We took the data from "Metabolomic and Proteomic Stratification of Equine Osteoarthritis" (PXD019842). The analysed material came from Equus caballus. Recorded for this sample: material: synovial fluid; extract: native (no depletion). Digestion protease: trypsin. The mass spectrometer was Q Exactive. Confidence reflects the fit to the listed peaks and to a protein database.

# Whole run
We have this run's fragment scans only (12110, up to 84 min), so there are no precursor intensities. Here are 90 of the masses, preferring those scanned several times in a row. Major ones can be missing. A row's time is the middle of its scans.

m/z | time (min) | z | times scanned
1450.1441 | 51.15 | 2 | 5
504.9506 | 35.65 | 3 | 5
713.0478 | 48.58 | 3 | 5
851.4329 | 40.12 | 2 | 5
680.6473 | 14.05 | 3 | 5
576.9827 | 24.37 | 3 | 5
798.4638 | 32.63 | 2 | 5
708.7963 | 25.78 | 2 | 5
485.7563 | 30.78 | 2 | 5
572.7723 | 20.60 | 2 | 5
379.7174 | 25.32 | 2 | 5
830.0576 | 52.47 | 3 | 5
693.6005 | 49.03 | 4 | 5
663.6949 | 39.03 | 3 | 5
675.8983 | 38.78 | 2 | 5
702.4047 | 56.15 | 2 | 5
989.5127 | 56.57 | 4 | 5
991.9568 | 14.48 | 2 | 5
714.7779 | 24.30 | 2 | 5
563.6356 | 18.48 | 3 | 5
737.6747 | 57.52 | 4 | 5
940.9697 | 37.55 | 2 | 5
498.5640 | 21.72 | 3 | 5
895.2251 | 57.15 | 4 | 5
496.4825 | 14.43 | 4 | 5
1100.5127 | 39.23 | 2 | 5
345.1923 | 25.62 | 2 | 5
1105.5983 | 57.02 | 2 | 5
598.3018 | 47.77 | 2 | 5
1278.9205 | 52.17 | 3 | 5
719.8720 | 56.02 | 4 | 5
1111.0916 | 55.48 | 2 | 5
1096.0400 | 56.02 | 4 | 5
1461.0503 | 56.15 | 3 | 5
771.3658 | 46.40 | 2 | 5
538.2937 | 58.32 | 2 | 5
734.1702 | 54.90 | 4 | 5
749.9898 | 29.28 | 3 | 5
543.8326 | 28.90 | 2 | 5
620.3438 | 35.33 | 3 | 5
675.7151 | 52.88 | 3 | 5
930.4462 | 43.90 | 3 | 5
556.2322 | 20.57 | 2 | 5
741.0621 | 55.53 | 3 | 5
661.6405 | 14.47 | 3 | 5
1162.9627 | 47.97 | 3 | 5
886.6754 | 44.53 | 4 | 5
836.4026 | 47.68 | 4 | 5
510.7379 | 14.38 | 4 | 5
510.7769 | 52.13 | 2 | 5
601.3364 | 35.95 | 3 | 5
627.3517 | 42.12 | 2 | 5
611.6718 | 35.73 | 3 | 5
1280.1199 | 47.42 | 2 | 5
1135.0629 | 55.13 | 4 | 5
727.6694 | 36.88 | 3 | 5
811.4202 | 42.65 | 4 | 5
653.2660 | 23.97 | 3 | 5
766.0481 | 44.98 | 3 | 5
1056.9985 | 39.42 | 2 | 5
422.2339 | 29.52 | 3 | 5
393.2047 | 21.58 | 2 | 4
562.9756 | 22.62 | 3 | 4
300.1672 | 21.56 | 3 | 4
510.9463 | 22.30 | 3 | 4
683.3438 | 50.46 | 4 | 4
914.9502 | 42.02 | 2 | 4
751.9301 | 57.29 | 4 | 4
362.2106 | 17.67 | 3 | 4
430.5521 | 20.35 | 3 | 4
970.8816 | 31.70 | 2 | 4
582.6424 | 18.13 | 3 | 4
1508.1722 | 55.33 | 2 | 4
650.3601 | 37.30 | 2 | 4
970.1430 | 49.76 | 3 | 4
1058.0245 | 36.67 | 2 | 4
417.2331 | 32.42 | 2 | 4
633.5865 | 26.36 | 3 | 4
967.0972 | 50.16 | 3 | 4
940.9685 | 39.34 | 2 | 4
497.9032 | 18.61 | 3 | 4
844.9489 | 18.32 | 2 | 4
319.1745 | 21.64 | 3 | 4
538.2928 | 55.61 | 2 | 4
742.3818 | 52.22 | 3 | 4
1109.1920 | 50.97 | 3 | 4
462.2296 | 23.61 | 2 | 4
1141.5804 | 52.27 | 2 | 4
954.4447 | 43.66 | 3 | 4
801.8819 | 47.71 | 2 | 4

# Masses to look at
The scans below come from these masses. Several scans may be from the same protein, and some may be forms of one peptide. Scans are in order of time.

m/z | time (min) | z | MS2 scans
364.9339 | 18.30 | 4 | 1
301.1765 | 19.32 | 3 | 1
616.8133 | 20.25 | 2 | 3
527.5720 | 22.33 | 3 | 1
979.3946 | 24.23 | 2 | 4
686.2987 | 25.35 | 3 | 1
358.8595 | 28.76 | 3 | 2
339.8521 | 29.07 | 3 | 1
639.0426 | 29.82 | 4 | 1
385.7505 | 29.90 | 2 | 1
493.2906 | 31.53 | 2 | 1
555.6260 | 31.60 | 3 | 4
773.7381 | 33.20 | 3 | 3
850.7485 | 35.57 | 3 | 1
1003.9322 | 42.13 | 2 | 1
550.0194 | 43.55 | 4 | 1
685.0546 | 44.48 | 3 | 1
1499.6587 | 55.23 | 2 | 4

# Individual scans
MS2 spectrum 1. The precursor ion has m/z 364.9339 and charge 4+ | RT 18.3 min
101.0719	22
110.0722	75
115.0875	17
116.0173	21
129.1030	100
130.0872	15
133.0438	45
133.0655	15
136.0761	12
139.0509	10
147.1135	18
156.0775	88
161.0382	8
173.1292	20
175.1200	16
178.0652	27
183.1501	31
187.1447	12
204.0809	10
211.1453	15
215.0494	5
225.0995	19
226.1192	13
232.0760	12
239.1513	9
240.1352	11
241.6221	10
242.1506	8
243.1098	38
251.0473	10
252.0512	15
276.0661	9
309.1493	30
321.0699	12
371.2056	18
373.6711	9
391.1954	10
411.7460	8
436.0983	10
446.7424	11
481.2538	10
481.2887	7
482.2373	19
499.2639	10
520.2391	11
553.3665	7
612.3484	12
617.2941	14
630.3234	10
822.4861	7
Rank 1: AC[Carbamidomethyl]C[Carbamidomethyl]DKPLLQKSH - high, 99%
Source protein: Albumin (ALB, P35747)
Peak labels: 156.0775: y1, 243.1098: y2, 371.2056: y3, 499.2639: y4, 612.3484: y5, 822.4861: y7, 411.7460: y7++, 232.0760: b2, 225.0995: y2-H2O, 481.2538: y4-H2O, 482.2373: y4-NH3, 241.6221: y4-NH3++, 204.0809: a2, 436.0983: int. C[Carbamidomethyl]C[Carbamidomethyl]D, 101.0719: imm Q, 110.0722: imm H, 133.0438: imm C(cam)

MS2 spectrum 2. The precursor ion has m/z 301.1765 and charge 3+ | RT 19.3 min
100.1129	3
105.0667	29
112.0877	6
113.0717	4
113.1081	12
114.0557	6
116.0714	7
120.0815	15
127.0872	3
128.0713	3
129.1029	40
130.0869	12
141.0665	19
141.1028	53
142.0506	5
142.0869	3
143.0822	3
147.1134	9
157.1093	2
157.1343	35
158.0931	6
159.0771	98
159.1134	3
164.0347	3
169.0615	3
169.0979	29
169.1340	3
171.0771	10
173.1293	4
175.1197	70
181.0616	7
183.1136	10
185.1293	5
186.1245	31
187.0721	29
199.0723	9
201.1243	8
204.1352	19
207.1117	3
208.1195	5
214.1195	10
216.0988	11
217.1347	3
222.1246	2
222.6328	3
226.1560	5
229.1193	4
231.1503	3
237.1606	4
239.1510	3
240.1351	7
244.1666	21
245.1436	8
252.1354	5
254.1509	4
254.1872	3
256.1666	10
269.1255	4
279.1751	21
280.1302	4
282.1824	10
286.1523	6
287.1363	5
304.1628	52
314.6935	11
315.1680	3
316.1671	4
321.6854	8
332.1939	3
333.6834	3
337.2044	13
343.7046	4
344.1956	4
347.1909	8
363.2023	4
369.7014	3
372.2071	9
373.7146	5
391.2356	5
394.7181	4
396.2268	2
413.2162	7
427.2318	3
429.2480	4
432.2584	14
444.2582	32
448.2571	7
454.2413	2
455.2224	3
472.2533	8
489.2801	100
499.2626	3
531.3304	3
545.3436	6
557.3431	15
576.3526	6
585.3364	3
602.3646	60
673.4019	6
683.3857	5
Rank 1: LDALK[Carbamidomethyl]ER - medium, 75%; else anything else - very low, 25%
Source protein: Albumin (ALB, P35747), if the peptide is right
Peak labels: 175.1197: y1, 304.1628: y2, 489.2801: y3, 245.1436: y3++, 602.3646: y4, 673.4019: y5, 337.2044: y5++, 394.7181: y6++, 229.1193: b2, 157.1093: y1-H2O, 158.0931: y1-NH3, 286.1523: y2-H2O, 287.1363: y2-NH3, 472.2533: y3-NH3, 585.3364: y4-NH3, 201.1243: a2, 112.0877: imm R-NH3

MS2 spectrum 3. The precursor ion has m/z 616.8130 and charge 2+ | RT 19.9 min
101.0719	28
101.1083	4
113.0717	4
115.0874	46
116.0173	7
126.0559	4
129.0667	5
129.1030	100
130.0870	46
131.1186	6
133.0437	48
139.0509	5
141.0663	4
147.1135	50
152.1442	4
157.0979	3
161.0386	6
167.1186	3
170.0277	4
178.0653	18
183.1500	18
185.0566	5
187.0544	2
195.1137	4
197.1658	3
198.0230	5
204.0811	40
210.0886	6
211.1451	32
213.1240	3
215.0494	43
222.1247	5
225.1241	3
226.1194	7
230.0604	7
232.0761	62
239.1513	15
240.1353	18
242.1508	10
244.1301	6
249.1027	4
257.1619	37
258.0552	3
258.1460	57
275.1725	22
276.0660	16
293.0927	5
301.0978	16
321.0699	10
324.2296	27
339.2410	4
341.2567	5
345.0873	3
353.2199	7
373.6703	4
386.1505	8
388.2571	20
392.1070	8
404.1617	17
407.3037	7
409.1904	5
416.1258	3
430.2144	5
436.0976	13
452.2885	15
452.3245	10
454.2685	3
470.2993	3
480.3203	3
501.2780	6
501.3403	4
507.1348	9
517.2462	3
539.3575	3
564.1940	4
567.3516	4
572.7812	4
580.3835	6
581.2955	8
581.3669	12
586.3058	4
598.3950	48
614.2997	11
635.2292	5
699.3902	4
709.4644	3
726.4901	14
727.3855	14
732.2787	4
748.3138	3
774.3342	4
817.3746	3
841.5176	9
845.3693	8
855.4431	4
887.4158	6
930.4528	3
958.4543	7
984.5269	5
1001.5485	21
Compared with scan 1, the neutral mass is about 224.10 Da lighter. Recurring here: that scan's b2. Moved by the same mass: scan 1's y3 to 147.1135 (y1 here), y4 to 275.1725 (y2 here), y5 to 388.2571 (y3 here), y7 to 598.3950 (y5 here).
Rank 1: AC[Carbamidomethyl]C[Carbamidomethyl]DKPLLQK - high, 99%
Source protein: Albumin (ALB, P35747)
Peak labels: 147.1135: y1, 275.1725: y2, 388.2571: y3, 501.3403: y4, 598.3950: y5, 726.4901: y6, 841.5176: y7, 1001.5485: y8, 501.2780: y8++, 581.2955: y9++, 232.0761: b2, 392.1070: b3, 507.1348: b4, 635.2292: b5, 732.2787: b6, 845.3693: b7, 958.4543: b8, 129.1030: y1-H2O, 130.0870: y1-NH3, 257.1619: y2-H2O, 258.1460: y2-NH3, 581.3669: y5-NH3, 709.4644: y6-NH3, 984.5269: y8-NH3, 572.7812: y9-NH3++, 204.0811: a2, 817.3746: a7, 930.4528: a8, 324.2296: int. PLL, 339.2410: int. KPL, 404.1617: int. C[Carbamidomethyl]DK, 436.0976: int. C[Carbamidomethyl]C[Carbamidomethyl]D, 452.2885: int. PLLQ, 452.3245: int. KPLL, 454.2685: int. DKPL, 564.1940: int. C[Carbamidomethyl]C[Carbamidomethyl]DK, 101.0719: imm Q, 101.1083: imm K, 133.0437: imm C(cam)

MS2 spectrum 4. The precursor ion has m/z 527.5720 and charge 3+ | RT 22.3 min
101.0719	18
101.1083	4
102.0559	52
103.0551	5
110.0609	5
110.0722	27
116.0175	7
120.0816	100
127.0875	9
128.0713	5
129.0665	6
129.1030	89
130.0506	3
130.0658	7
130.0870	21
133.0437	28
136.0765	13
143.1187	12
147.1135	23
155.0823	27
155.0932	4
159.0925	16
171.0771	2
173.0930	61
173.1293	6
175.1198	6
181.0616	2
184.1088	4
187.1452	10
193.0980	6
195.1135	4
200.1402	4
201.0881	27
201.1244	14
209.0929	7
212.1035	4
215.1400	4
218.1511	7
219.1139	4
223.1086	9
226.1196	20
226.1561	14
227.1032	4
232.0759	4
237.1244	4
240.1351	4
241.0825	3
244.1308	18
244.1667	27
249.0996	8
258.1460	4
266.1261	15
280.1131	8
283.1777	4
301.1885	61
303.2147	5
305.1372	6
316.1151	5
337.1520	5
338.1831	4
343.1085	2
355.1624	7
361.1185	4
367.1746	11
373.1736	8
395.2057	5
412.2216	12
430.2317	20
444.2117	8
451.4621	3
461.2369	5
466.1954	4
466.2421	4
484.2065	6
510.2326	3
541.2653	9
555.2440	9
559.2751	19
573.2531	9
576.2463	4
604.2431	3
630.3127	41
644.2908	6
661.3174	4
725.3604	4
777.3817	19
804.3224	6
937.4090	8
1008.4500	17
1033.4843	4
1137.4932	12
Rank 1: AEDKEAC[Carbamidomethyl]FAEEGPK - high, 99%
Source protein: a variant or close relative of Albumin (ALB, P35747)
Peak labels: 147.1135: y1, 244.1667: y2, 301.1885: y3, 430.2317: y4, 559.2751: y5, 630.3127: y6, 777.3817: y7, 937.4090: y8, 1008.4500: y9, 1137.4932: y10, 201.0881: b2, 316.1151: b3, 444.2117: b4, 573.2531: b5, 644.2908: b6, 804.3224: b7, 129.1030: y1-H2O, 130.0870: y1-NH3, 226.1561: y2-H2O, 283.1777: y3-H2O, 412.2216: y4-H2O, 541.2653: y5-H2O, 555.2440: b5-H2O, 173.0930: a2, 127.0875: int. GP-CO, 155.0823: int. GP, 219.1139: int. FA, 232.0759: int. AC[Carbamidomethyl], 240.1351: int. KE-H2O, 244.1308: int. DK, 258.1460: int. KE, 343.1085: int. EAC[Carbamidomethyl]-H2O, 355.1624: int. EDK-H2O, 361.1185: int. EAC[Carbamidomethyl], 373.1736: int. EDK, 101.1083: imm K, 102.0559: imm E, 120.0816: imm F, 133.0437: imm C(cam)

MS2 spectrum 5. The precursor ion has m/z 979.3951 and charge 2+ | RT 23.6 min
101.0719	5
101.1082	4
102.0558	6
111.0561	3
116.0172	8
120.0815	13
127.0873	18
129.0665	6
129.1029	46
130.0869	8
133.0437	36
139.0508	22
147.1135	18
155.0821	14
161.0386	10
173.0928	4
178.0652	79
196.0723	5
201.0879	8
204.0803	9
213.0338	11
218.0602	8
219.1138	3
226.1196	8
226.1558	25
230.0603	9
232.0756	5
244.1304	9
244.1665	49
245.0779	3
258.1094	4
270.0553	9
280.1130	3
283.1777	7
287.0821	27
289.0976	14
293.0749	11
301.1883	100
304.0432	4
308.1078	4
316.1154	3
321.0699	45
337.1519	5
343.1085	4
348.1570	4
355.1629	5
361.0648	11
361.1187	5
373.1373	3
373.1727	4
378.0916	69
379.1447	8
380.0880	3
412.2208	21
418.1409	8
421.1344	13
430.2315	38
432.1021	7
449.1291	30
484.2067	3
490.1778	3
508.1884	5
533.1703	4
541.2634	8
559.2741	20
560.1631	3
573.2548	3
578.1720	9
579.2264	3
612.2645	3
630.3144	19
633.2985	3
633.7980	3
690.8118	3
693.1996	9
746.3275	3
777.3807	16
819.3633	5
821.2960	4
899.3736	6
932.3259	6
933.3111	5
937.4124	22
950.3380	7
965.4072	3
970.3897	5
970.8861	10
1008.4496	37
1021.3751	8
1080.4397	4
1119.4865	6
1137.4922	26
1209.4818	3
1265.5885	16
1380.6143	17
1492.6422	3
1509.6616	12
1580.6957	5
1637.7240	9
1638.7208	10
Against scan 4, the neutral mass is about 377.08 Da heavier. Recurring here: scan 4's y3, y4, y5, y6, y7, y8, y9 and y10. Shifted by that mass: that scan's b2 to 578.1720 (b5 here), b3 to 693.1996 (b6 here), b4 to 821.2960 (b7 here), b5 to 950.3380 (b8 here), b6 to 1021.3751 (b9 here).
Rank 1: C[Carbamidomethyl]C[Carbamidomethyl]GAEDKEAC[Carbamidomethyl]FAEEGPK - high, 99%
Source protein: a variant or close relative of Albumin (ALB, P35747)
Peak labels: 147.1135: y1, 244.1665: y2, 301.1883: y3, 430.2315: y4, 559.2741: y5, 630.3144: y6, 777.3807: y7, 937.4124: y8, 1008.4496: y9, 1137.4922: y10, 1265.5885: y11, 633.2985: y11++, 1380.6143: y12, 690.8118: y12++, 1509.6616: y13, 1580.6957: y14, 1637.7240: y15, 819.3633: y15++, 899.3736: y16++, 321.0699: b2, 378.0916: b3, 449.1291: b4, 578.1720: b5, 693.1996: b6, 821.2960: b7, 950.3380: b8, 1021.3751: b9, 129.1029: y1-H2O, 130.0869: y1-NH3, 226.1558: y2-H2O, 283.1777: y3-H2O, 412.2208: y4-H2O, 541.2634: y5-H2O, 1119.4865: y10-H2O, 1492.6422: y13-NH3, 746.3275: y13-H2O++, 560.1631: b5-H2O, 932.3259: b8-H2O, 933.3111: b8-NH3, 133.0437: a1, 293.0749: a2, 421.1344: a4, 970.3897: parent-H2O++, 970.8861: parent-NH3++, 101.0719: int. GA-CO, 127.0873: int. GP-CO, 129.0665: int. GA, 155.0821: int. GP, 173.0928: int. AE-CO, 201.0879: int. AE, 204.0803: int. AC[Carbamidomethyl]-CO, 218.0602: int. C[Carbamidomethyl]G, 219.1138: int. FA, 232.0756: int. AC[Carbamidomethyl], 244.1304: int. DK, 245.0779: int. ED, 258.1094: int. GAE, 280.1130: int. C[Carbamidomethyl]F-CO, 289.0976: int. C[Carbamidomethyl]GA, 308.1078: int. C[Carbamidomethyl]F, 316.1154: int. AED, 343.1085: int. EAC[Carbamidomethyl]-H2O, 348.1570: int. FAE, 355.1629: int. EDK-H2O, 361.1187: int. EAC[Carbamidomethyl], 373.1373: int. GAED, 373.1727: int. EDK, 379.1447: int. AC[Carbamidomethyl]F, 418.1409: int. C[Carbamidomethyl]GAE, 508.1884: int. EAC[Carbamidomethyl]F, 101.1082: imm K, 102.0558: imm E, 120.0815: imm F, 633.7980: y11++ 13C, 1638.7208: y15 13C

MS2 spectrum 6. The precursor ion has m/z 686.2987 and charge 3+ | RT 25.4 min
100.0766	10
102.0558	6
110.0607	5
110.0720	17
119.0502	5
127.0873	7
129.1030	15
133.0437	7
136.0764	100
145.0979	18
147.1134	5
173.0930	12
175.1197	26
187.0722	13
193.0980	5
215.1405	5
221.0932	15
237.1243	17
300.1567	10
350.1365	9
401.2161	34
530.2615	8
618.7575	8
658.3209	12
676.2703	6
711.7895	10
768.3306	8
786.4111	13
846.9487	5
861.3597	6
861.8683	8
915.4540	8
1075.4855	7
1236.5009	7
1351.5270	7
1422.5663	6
Rank 1: no peptide assigned

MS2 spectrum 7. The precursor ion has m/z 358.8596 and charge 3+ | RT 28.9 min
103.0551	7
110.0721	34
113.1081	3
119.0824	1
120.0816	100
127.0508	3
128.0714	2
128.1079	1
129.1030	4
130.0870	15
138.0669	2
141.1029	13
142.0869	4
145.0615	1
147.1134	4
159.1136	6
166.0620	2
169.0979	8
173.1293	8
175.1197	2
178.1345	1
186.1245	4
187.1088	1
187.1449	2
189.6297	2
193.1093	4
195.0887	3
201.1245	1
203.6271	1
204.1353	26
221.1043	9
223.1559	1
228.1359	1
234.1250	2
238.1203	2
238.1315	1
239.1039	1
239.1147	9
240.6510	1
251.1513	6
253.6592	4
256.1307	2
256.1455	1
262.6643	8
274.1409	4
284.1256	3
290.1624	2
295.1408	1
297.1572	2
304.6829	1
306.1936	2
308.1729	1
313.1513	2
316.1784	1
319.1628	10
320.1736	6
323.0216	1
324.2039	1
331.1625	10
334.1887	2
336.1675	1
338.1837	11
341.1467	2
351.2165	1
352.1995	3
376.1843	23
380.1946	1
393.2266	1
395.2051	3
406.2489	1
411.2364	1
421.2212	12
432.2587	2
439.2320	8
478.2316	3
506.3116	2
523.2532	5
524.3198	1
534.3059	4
Rank 1: SLHTLFGD[Carbamidomethyl]K - low, 40%; else SLHTLFGDK[Carbamidomethyl] - very low, 30%; else anything else - very low, 30%
Same sequence; the site is what is uncertain.
Source protein: Albumin (ALB, P35747), if the peptide is right
Peak labels for the leading candidate: 147.1134: y1, 319.1628: y2, 376.1843: y3, 523.2532: y4, 201.1245: b2, 338.1837: b3, 439.2320: b4, 129.1030: y1-H2O, 130.0870: y1-NH3, 320.1736: b3-H2O, 421.2212: b4-H2O, 534.3059: b5-H2O, 173.1293: a2, 411.2364: a4, 221.1043: int. HT-H2O, 223.1559: int. LH-CO, 239.1147: int. HT, 251.1513: int. LH, 334.1887: int. LHT-H2O, 352.1995: int. LHT, 110.0721: imm H, 120.0816: imm F

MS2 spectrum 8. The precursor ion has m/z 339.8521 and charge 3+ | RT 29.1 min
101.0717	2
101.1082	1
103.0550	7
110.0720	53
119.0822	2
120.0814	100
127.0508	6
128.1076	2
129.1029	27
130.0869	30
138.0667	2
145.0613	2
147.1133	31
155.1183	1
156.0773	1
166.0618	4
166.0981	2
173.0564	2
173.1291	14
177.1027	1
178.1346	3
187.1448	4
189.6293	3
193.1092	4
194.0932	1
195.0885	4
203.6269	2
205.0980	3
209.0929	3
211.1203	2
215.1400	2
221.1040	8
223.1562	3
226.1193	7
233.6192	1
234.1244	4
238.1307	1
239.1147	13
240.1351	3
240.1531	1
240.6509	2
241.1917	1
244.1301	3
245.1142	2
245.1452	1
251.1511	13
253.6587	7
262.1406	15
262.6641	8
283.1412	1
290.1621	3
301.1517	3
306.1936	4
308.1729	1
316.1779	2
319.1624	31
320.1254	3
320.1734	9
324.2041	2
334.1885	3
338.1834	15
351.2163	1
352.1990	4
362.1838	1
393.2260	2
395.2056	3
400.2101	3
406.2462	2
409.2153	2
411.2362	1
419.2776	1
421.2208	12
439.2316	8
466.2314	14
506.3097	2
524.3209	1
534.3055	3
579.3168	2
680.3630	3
Rank 1: SLHTLFGDK - high, 99%
Source protein: Albumin (ALB, P35747)
Peak labels: 147.1133: y1, 262.1406: y2, 319.1624: y3, 466.2314: y4, 233.6192: y4++, 579.3168: y5, 290.1621: y5++, 680.3630: y6, 409.2153: y7++, 338.1834: b3, 439.2316: b4, 129.1029: y1-H2O, 130.0869: y1-NH3, 244.1301: y2-H2O, 245.1142: y2-NH3, 301.1517: y3-H2O, 400.2101: y7-H2O++, 320.1734: b3-H2O, 421.2208: b4-H2O, 534.3055: b5-H2O, 173.1291: a2, 411.2362: a4, 145.0613: int. GD-CO, 173.0564: int. GD, 177.1027: int. FG-CO, 187.1448: int. TL-CO, 205.0980: int. FG, 211.1203: int. HT-CO, 215.1400: int. TL, 221.1040: int. HT-H2O, 223.1562: int. LH-CO, 239.1147: int. HT, 251.1511: int. LH, 320.1254: int. FGD, 334.1885: int. LHT-H2O, 352.1990: int. LHT, 101.1082: imm K, 110.0720: imm H, 120.0814: imm F

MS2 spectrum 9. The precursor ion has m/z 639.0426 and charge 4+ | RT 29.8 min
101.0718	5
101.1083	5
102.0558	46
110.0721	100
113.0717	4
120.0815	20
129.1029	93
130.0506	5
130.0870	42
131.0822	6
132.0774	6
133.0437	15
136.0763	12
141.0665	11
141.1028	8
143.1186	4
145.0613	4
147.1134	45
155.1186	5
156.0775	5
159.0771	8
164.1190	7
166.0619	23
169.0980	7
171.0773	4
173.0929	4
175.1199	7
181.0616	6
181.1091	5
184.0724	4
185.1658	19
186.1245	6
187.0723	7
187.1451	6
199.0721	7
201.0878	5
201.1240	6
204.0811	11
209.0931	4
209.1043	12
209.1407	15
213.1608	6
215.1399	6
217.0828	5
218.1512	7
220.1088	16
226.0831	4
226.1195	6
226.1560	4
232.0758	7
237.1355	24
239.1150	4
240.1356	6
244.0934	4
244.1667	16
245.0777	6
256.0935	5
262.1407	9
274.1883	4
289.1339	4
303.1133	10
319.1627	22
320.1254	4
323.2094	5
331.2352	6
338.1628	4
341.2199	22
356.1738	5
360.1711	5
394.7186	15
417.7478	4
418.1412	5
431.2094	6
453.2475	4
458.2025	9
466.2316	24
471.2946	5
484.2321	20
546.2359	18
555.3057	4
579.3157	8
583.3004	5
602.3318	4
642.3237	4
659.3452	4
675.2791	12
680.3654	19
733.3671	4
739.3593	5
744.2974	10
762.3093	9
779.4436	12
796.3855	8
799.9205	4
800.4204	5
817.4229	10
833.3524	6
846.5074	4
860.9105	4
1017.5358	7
Rank 1: KC[Carbamidomethyl]AADESAENC[Carbamidomethyl]DK[Carbamidomethyl]SLHTLFGDK - low, 50%; else KC[Carbamidomethyl]AADESAENC[Carbamidomethyl]D[Carbamidomethyl]KSLHTLFGDK - very low, 25%; else anything else - very low, 25%
Same sequence; the site is what is uncertain.
Source protein: Albumin (ALB, P35747), if the peptide is right
Peak labels for the leading candidate: 147.1134: y1, 262.1407: y2, 319.1627: y3, 466.2316: y4, 579.3157: y5, 680.3654: y6, 817.4229: y7, 1017.5358: y9, 659.3452: y11++, 739.3593: y12++, 796.3855: y13++, 860.9105: y14++, 289.1339: b2, 360.1711: b3, 431.2094: b4, 546.2359: b5, 675.2791: b6, 762.3093: b7, 833.3524: b8, 129.1029: y1-H2O, 130.0870: y1-NH3, 744.2974: b7-H2O, 101.1083: a1, 303.1133: int. C[Carbamidomethyl]AA, 320.1254: int. FGD, 418.1412: int. C[Carbamidomethyl]AAD, 102.0558: imm E, 110.0721: imm H, 120.0815: imm F, 133.0437: imm C(cam)

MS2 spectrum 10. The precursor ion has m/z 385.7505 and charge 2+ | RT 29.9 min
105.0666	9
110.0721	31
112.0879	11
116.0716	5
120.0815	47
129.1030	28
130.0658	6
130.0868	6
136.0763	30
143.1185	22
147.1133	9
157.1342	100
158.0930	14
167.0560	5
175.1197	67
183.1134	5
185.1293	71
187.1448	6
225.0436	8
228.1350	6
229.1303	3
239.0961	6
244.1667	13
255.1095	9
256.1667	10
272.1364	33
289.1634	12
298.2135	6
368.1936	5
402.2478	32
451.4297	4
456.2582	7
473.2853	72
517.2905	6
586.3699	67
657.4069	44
Rank 1: LALALNR - high, 99%
Source protein: Albumin (ALB, P35747)
Peak labels: 175.1197: y1, 289.1634: y2, 402.2478: y3, 473.2853: y4, 586.3699: y5, 657.4069: y6, 185.1293: b2, 298.2135: b3, 158.0930: y1-NH3, 272.1364: y2-NH3, 456.2582: y4-NH3, 157.1342: a2, 228.1350: int. LN, 256.1667: int. ALA, 112.0879: imm R-NH3

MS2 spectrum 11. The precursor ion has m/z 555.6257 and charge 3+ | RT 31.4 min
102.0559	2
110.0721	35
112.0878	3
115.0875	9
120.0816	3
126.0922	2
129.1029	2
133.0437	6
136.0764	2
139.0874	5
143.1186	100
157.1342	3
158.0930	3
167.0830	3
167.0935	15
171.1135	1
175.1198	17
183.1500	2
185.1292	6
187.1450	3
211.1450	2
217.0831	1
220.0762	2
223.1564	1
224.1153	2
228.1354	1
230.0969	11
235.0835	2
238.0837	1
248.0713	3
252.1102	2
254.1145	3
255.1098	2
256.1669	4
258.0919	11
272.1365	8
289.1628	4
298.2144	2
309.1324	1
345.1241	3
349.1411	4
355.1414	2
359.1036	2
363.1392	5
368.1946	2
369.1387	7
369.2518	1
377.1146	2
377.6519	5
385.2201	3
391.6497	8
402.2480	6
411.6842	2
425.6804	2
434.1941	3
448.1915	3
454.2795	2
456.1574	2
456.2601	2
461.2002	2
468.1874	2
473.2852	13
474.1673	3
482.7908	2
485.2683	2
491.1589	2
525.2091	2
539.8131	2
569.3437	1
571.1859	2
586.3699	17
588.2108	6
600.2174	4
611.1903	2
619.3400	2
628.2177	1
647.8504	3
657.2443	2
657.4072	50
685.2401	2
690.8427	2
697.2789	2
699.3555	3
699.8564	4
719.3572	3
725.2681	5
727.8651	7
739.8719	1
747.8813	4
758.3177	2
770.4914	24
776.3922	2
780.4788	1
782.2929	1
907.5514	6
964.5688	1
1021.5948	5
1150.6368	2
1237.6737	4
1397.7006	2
Relative to scan 10, this peptide measures about 894.37 Da heavier. Shared peaks include that scan's y1, y2, y3, y4, y5 and y6.
Rank 1: [Carbamidomethyl]-LPC[Carbamidomethyl]SENHLALALNR - fairly high, 85%; else anything else - very low, 15%
Source protein: Albumin (ALB, P35747)
Peak labels: 175.1198: y1, 289.1628: y2, 402.2480: y3, 473.2852: y4, 586.3699: y5, 657.4072: y6, 770.4914: y7, 907.5514: y8, 454.2795: y8++, 1021.5948: y9, 1150.6368: y10, 1237.6737: y11, 619.3400: y11++, 1397.7006: y12, 699.3555: y12++, 747.8813: y13++, 171.1135: b1, 758.3177: b6, 448.1915: b7++, 158.0930: y1-NH3, 272.1365: y2-NH3, 385.2201: y3-NH3, 456.2601: y4-NH3, 569.3437: y5-NH3, 690.8427: y12-NH3++, 143.1186: a1, 157.1342: int. LA-CO, 185.1292: int. LA, 217.0831: int. SE, 220.0762: int. C[Carbamidomethyl]S-CO, 224.1153: int. NH-CO, 228.1354: int. LN, 230.0969: int. PC[Carbamidomethyl]-CO, 248.0713: int. C[Carbamidomethyl]S, 252.1102: int. NH, 256.1669: int. ALA, 258.0919: int. PC[Carbamidomethyl], 298.2144: int. LAL, 345.1241: int. PC[Carbamidomethyl]S, 359.1036: int. C[Carbamidomethyl]SE-H2O, 369.2518: int. LALA, 377.1146: int. C[Carbamidomethyl]SE, 468.1874: int. SENH, 474.1673: int. PC[Carbamidomethyl]SE, 491.1589: int. C[Carbamidomethyl]SEN, 588.2108: int. PC[Carbamidomethyl]SEN, 725.2681: int. PC[Carbamidomethyl]SENH, 102.0559: imm E, 110.0721: imm H, 112.0878: imm R-NH3, 133.0437: imm C(cam), 699.8564: y12++ 13C

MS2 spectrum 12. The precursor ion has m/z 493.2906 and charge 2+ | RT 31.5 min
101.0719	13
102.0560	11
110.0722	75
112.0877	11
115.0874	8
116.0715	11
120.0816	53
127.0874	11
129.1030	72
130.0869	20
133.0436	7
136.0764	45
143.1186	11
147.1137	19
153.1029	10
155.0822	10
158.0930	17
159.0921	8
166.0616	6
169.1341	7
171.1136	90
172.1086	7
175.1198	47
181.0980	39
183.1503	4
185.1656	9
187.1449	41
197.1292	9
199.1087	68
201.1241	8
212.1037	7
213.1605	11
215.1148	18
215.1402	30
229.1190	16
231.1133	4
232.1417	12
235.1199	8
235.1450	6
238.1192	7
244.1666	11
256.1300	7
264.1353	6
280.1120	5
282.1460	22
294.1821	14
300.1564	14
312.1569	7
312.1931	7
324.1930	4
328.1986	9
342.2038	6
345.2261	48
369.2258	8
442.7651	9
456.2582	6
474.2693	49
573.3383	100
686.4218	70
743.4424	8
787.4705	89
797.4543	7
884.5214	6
Rank 1: TPTLVEIGR - high, 99%
Source protein: Albumin (ALB, P35747)
Peak labels: 175.1198: y1, 232.1417: y2, 345.2261: y3, 474.2693: y4, 573.3383: y5, 686.4218: y6, 787.4705: y7, 884.5214: y8, 442.7651: y8++, 199.1087: b2, 300.1564: b3, 158.0930: y1-NH3, 215.1148: y2-NH3, 328.1986: y3-NH3, 456.2582: y4-H2O, 181.0980: b2-H2O, 282.1460: b3-H2O, 171.1136: a2, 185.1656: int. LV-CO, 187.1449: int. TL-CO, 197.1292: int. TL-H2O, 201.1241: int. VE-CO, 213.1605: int. LV, 215.1402: int. TL, 229.1190: int. VE, 294.1821: int. PTL-H2O, 312.1931: int. PTL, 324.1930: int. LVE-H2O, 342.2038: int. LVE, 102.0560: imm E, 112.0877: imm R-NH3

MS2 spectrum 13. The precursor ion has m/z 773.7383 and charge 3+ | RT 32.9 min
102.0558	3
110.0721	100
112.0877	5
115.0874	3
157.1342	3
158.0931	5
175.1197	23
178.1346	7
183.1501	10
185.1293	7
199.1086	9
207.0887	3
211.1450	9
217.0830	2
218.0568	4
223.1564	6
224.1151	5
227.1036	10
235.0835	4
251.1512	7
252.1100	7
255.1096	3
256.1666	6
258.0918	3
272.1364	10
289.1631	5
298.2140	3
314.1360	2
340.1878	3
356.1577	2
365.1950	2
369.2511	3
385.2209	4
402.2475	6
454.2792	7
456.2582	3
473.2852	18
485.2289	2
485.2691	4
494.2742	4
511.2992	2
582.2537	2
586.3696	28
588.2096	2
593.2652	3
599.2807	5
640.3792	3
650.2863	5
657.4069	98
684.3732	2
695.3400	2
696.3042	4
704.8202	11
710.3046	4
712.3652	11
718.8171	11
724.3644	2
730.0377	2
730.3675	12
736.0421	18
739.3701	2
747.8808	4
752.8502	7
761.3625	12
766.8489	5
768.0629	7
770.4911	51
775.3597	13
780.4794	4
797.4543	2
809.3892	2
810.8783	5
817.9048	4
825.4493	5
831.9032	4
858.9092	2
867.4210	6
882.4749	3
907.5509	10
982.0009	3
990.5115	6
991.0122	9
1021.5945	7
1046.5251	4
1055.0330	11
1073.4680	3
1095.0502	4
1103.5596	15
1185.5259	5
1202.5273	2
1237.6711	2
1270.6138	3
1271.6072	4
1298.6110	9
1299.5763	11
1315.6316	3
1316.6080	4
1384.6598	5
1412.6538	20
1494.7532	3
Compared with scan 11, this peptide measures about 654.34 Da heavier. Shared peaks include that scan's y5, y6, y7, y8, y8++, y9, y11 and y13++. Moved by the same mass, divided by the ion's charge: scan 11's b1 to 825.4493 (b7 here), b6 to 1412.6538 (b12 here), b7++ to 775.3597 (b13++ here).
Rank 1: LPESERLPC[Carbamidomethyl]SENHLALALNR - high, 99%
Source protein: Albumin (ALB, P35747)
Peak labels: 175.1197: y1, 289.1631: y2, 402.2475: y3, 473.2852: y4, 586.3696: y5, 657.4069: y6, 770.4911: y7, 907.5509: y8, 454.2792: y8++, 1021.5945: y9, 511.2992: y9++, 1237.6711: y11, 1494.7532: y13, 747.8808: y13++, 882.4749: y15++, 990.5115: y17++, 1055.0330: y18++, 1103.5596: y19++, 736.0421: y19+++, 211.1450: b2, 340.1878: b3, 712.3652: b6, 825.4493: b7, 1298.6110: b11, 1412.6538: b12, 775.3597: b13++, 831.9032: b14++, 867.4210: b15++, 158.0931: y1-NH3, 272.1364: y2-NH3, 385.2209: y3-NH3, 456.2582: y4-NH3, 640.3792: y6-NH3, 739.3701: y13-NH3++, 982.0009: y17-NH3++, 1046.5251: y18-NH3++, 1095.0502: y19-NH3++, 695.3400: b6-NH3, 766.8489: b13-NH3++, 858.9092: b15-NH3++, 183.1501: a2, 684.3732: a6, 797.4543: a7, 1270.6138: a11, 1384.6598: a12, 768.0629: parent-NH3+++, 157.1342: int. LA-CO, 185.1293: int. LA, 199.1086: int. PE-CO, 217.0830: int. ES, 223.1564: int. HL-CO, 224.1151: int. NH-CO, 227.1036: int. PE, 251.1512: int. HL, 252.1100: int. NH, 256.1666: int. ALA, 258.0918: int. PC[Carbamidomethyl], 298.2140: int. LAL, 314.1360: int. PES, 365.1950: int. NHL, 369.2511: int. LALA, 588.2096: int. PC[Carbamidomethyl]SEN, 599.2807: int. PESER, 102.0558: imm E, 110.0721: imm H, 112.0877: imm R-NH3, 991.0122: y17++ 13C, 1271.6072: a11 13C

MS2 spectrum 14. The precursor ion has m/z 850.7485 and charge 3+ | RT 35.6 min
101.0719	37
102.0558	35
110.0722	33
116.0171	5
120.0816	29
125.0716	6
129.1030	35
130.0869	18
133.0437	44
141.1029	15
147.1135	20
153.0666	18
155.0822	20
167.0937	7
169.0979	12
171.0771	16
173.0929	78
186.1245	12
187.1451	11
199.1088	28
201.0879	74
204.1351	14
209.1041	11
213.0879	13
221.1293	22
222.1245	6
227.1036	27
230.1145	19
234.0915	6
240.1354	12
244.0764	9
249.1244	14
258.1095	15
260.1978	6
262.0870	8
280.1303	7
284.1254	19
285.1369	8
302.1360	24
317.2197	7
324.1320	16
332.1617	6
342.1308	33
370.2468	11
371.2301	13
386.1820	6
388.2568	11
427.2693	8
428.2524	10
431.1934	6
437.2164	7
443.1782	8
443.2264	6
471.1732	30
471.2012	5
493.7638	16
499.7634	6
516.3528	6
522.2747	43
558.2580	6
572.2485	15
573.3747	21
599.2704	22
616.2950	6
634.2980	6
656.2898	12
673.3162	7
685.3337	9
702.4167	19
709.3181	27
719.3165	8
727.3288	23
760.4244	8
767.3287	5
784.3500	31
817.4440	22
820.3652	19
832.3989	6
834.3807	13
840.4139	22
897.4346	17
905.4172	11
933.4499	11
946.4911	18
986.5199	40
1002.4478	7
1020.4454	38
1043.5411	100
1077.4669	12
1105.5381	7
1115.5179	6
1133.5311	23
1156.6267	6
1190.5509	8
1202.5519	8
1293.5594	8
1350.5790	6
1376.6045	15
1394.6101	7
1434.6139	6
Rank 1: AETFTFHADIC[Carbamidomethyl]TLPEDEK[Carbamidomethyl]QIK - low, 50%; else AETFTFHADIC[Carbamidomethyl]TLPEDE[Carbamidomethyl]KQIK - very low, 20%; else anything else - very low, 30%
Same sequence; the site is what is uncertain.
Source protein: Albumin (ALB, P35747), if the peptide is right
Peak labels for the leading candidate: 147.1135: y1, 260.1978: y2, 388.2568: y3, 573.3747: y4, 702.4167: y5, 817.4440: y6, 946.4911: y7, 1043.5411: y8, 522.2747: y8++, 1156.6267: y9, 201.0879: b2, 302.1360: b3, 834.3807: b7, 905.4172: b8, 1020.4454: b9, 1133.5311: b10, 1293.5594: b11, 1394.6101: b12, 129.1030: y1-H2O, 130.0869: y1-NH3, 370.2468: y3-H2O, 371.2301: y3-NH3, 284.1254: b3-H2O, 431.1934: b4-H2O, 1115.5179: b10-H2O, 558.2580: b10-H2O++, 1376.6045: b12-H2O, 173.0929: a2, 1105.5381: a10, 199.1088: int. PE-CO, 209.1041: int. HA, 221.1293: int. TF-CO, 227.1036: int. PE, 234.0915: int. C[Carbamidomethyl]T-CO, 244.0764: int. C[Carbamidomethyl]T-H2O, 249.1244: int. TF, 262.0870: int. C[Carbamidomethyl]T, 285.1369: int. FH, 324.1320: int. HAD, 342.1308: int. PED, 386.1820: int. TFH, 427.2693: int. K[Carbamidomethyl]QI, 437.2164: int. HADI, 443.2264: int. EK[Carbamidomethyl]Q, 471.1732: int. PEDE, 471.2012: int. FHAD, 656.2898: int. PEDEK[Carbamidomethyl], 784.3500: int. PEDEK[Carbamidomethyl]Q, 101.0719: imm Q, 102.0558: imm E, 110.0722: imm H, 120.0816: imm F, 133.0437: imm C(cam)

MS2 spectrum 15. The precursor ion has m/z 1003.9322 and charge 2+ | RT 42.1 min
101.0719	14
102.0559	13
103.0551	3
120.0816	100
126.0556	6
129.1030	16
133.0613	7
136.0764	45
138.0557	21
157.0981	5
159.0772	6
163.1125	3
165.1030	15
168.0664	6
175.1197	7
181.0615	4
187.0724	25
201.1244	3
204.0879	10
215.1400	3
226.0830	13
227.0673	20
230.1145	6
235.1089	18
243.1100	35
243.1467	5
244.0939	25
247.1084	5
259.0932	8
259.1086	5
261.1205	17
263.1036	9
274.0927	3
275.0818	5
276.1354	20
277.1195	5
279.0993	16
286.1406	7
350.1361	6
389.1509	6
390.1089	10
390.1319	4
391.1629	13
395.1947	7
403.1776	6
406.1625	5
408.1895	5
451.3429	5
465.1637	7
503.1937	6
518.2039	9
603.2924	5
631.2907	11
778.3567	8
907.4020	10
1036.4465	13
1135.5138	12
Rank 1: KNC[Carbamidomethyl]DLFEEVGEYDFQN - high, 99%
Source protein: Albumin (ALB, P35747)
Peak labels: 133.0613: y1, 261.1205: y2, 408.1895: y3, 243.1467: b2, 403.1776: b3, 518.2039: b4, 631.2907: b5, 778.3567: b6, 907.4020: b7, 1036.4465: b8, 1135.5138: b9, 243.1100: y2-H2O, 244.0939: y2-NH3, 391.1629: y3-NH3, 603.2924: a5, 129.1030: int. VG-CO, 157.0981: int. VG, 159.0772: int. GE-CO, 187.0724: int. GE, 235.1089: int. DF-CO, 259.0932: int. EE, 259.1086: int. FE-H2O, 263.1036: int. DF, 275.0818: int. NC[Carbamidomethyl], 276.1354: int. FQ, 277.1195: int. FE, 279.0993: int. YD, 286.1406: int. EVG, 350.1361: int. GEY, 389.1509: int. C[Carbamidomethyl]DL, 390.1089: int. NC[Carbamidomethyl]D, 406.1625: int. FEE, 465.1637: int. GEYD, 503.1937: int. NC[Carbamidomethyl]DL, 101.0719: imm Q, 102.0559: imm E, 120.0816: imm F, 136.0764: imm Y

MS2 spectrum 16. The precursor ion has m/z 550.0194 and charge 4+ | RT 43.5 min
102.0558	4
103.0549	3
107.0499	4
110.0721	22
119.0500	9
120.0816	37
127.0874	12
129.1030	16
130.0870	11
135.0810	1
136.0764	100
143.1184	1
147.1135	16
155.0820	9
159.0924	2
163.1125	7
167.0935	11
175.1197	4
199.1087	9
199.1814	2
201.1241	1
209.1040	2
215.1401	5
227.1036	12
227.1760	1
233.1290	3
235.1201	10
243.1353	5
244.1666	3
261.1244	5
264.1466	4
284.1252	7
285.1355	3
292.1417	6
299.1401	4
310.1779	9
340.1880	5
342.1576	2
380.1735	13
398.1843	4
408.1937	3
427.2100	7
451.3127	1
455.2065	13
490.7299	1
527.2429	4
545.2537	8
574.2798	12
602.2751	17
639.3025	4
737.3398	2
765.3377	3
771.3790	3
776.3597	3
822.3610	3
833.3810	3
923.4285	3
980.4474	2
Rank 1: HPYFYGPELLFH[Carbamidomethyl]AEEYK - low, 45%; else [Carbamidomethyl]-HPYFYGPELLFHAEEYK - very low, 15%; else H[Carbamidomethyl]PYFYGPELLFHAEEYK - very low, 5%; else anything else - very low, 35%
Same sequence; the site is what is uncertain.
Source protein: Albumin (ALB, P35747), if the peptide is right
Peak labels for the leading candidate: 147.1135: y1, 310.1779: y2, 639.3025: y5, 833.3810: y6, 980.4474: y7, 490.7299: y7++, 235.1201: b2, 398.1843: b3, 545.2537: b4, 765.3377: b6, 129.1030: y1-H2O, 130.0870: y1-NH3, 408.1937: y6-H2O++, 380.1735: b3-H2O, 527.2429: b4-H2O, 737.3398: a6, 127.0874: int. GP-CO, 155.0820: int. GP, 199.1087: int. PE-CO, 199.1814: int. LL-CO, 215.1401: int. EL-CO, 227.1036: int. PE, 227.1760: int. LL, 233.1290: int. PY-CO, 243.1353: int. EL, 261.1244: int. PY, 284.1252: int. GPE, 340.1880: int. PEL, 342.1576: int. FH[Carbamidomethyl], 102.0558: imm E, 110.0721: imm H, 120.0816: imm F, 136.0764: imm Y

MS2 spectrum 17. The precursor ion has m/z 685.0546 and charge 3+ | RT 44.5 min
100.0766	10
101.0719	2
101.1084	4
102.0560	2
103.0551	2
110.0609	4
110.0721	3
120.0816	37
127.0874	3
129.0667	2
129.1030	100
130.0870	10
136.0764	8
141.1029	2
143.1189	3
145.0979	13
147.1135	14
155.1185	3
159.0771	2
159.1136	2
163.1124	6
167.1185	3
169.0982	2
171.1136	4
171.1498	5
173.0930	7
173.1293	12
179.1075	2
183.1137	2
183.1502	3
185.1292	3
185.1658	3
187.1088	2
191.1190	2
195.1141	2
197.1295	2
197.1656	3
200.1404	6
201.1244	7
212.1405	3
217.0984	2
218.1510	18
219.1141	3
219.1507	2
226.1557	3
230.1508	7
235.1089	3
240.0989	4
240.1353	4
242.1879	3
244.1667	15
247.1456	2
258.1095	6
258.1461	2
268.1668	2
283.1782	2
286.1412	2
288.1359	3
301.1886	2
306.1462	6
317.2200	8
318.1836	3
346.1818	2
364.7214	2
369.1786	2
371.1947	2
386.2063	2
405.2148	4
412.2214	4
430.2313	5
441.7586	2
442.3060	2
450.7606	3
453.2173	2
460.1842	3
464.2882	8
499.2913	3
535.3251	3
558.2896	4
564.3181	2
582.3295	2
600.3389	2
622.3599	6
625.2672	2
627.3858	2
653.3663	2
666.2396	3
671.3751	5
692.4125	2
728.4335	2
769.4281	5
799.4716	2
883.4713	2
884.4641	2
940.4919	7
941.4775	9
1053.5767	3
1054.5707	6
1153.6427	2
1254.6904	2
Rank 1: ATKEQLKTVLGN[Deamidated]FSAFVAK - fairly high, 90%
Source protein: Albumin (ALB, P35747)
Peak labels: 147.1135: y1, 218.1510: y2, 317.2200: y3, 159.1136: y3++, 464.2882: y4, 535.3251: y5, 268.1668: y5++, 622.3599: y6, 769.4281: y7, 884.4641: y8, 941.4775: y9, 1054.5707: y10, 1254.6904: y12, 173.0930: b2, 301.1886: b3, 430.2313: b4, 558.2896: b5, 671.3751: b6, 799.4716: b7, 450.7606: b8++, 129.1030: y1-H2O, 130.0870: y1-NH3, 200.1404: y2-H2O, 201.1244: y2-NH3, 283.1782: b3-H2O, 412.2214: b4-H2O, 653.3663: b6-H2O, 441.7586: b8-H2O++, 145.0979: a2, 286.1412: int. LGN[Deamidated], 288.1359: int. FSA-H2O, 306.1462: int. FSA, 318.1836: int. AFV, 371.1947: int. EQL, 386.2063: int. KEQ, 405.2148: int. SAFV, 442.3060: int. LKTV, 453.2173: int. FSAF, 499.2913: int. KEQL, 101.0719: imm Q, 101.1084: imm K, 102.0560: imm E, 120.0816: imm F

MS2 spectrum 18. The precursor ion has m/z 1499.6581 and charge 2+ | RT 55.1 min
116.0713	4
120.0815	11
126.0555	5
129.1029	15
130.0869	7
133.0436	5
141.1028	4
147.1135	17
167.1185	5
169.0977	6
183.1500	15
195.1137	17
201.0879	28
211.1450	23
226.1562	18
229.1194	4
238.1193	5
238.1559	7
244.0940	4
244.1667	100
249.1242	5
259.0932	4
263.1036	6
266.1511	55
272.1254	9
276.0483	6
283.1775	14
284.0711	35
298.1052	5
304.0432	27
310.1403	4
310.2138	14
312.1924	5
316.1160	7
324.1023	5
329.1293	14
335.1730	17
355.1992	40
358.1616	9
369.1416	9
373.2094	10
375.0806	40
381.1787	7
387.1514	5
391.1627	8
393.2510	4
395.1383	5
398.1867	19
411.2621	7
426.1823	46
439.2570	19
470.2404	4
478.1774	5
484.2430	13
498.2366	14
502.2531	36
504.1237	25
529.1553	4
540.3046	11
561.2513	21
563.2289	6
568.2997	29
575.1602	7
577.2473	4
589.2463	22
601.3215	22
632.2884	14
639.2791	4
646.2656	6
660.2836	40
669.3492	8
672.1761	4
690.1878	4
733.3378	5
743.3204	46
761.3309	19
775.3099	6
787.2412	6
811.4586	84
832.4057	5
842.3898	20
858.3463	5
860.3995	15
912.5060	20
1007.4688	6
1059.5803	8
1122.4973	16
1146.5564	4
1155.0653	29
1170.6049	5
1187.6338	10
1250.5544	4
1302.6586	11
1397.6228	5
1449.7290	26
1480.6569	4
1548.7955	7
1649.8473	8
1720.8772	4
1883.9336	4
Rank 1: no reliable match

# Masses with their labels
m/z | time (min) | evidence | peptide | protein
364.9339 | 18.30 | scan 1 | AC[Carbamidomethyl]C[Carbamidomethyl]DKPLLQKSH | ALB
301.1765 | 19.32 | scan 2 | LDALK[Carbamidomethyl]ER (uncertain) | ALB, if the peptide is right
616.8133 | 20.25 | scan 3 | AC[Carbamidomethyl]C[Carbamidomethyl]DKPLLQK | ALB
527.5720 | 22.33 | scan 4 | AEDKEAC[Carbamidomethyl]FAEEGPK | a variant or close relative of ALB
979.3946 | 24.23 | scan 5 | C[Carbamidomethyl]C[Carbamidomethyl]GAEDKEAC[Carbamidomethyl]FAEEGPK | a variant or close relative of ALB
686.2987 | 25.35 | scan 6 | unknown | -
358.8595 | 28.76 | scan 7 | SLHTLFGD[Carbamidomethyl]K (only a guess) | ALB, if the peptide is right
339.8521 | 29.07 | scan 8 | SLHTLFGDK | ALB
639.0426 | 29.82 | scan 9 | KC[Carbamidomethyl]AADESAENC[Carbamidomethyl]DK[Carbamidomethyl]SLHTLFGDK (only a guess) | ALB, if the peptide is right
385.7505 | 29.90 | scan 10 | LALALNR | ALB
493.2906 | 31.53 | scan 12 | TPTLVEIGR | ALB
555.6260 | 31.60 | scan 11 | [Carbamidomethyl]-LPC[Carbamidomethyl]SENHLALALNR | ALB
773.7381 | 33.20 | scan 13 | LPESERLPC[Carbamidomethyl]SENHLALALNR | ALB
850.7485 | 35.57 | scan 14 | AETFTFHADIC[Carbamidomethyl]TLPEDEK[Carbamidomethyl]QIK (uncertain) | ALB, if the peptide is right
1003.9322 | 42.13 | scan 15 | KNC[Carbamidomethyl]DLFEEVGEYDFQN | ALB
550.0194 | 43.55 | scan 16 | HPYFYGPELLFH[Carbamidomethyl]AEEYK (only a guess) | ALB, if the peptide is right
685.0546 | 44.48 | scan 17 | ATKEQLKTVLGN[Deamidated]FSAFVAK | ALB
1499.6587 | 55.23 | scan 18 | unknown | -

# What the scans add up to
- Scans 1, 3, 4, 5, 8, 10, 11, 12, 13, 15 and 17: 11 peptides of Albumin (ALB, P35747) or of its close relatives. Scans 2, 7, 9, 14 and 16 may belong here too.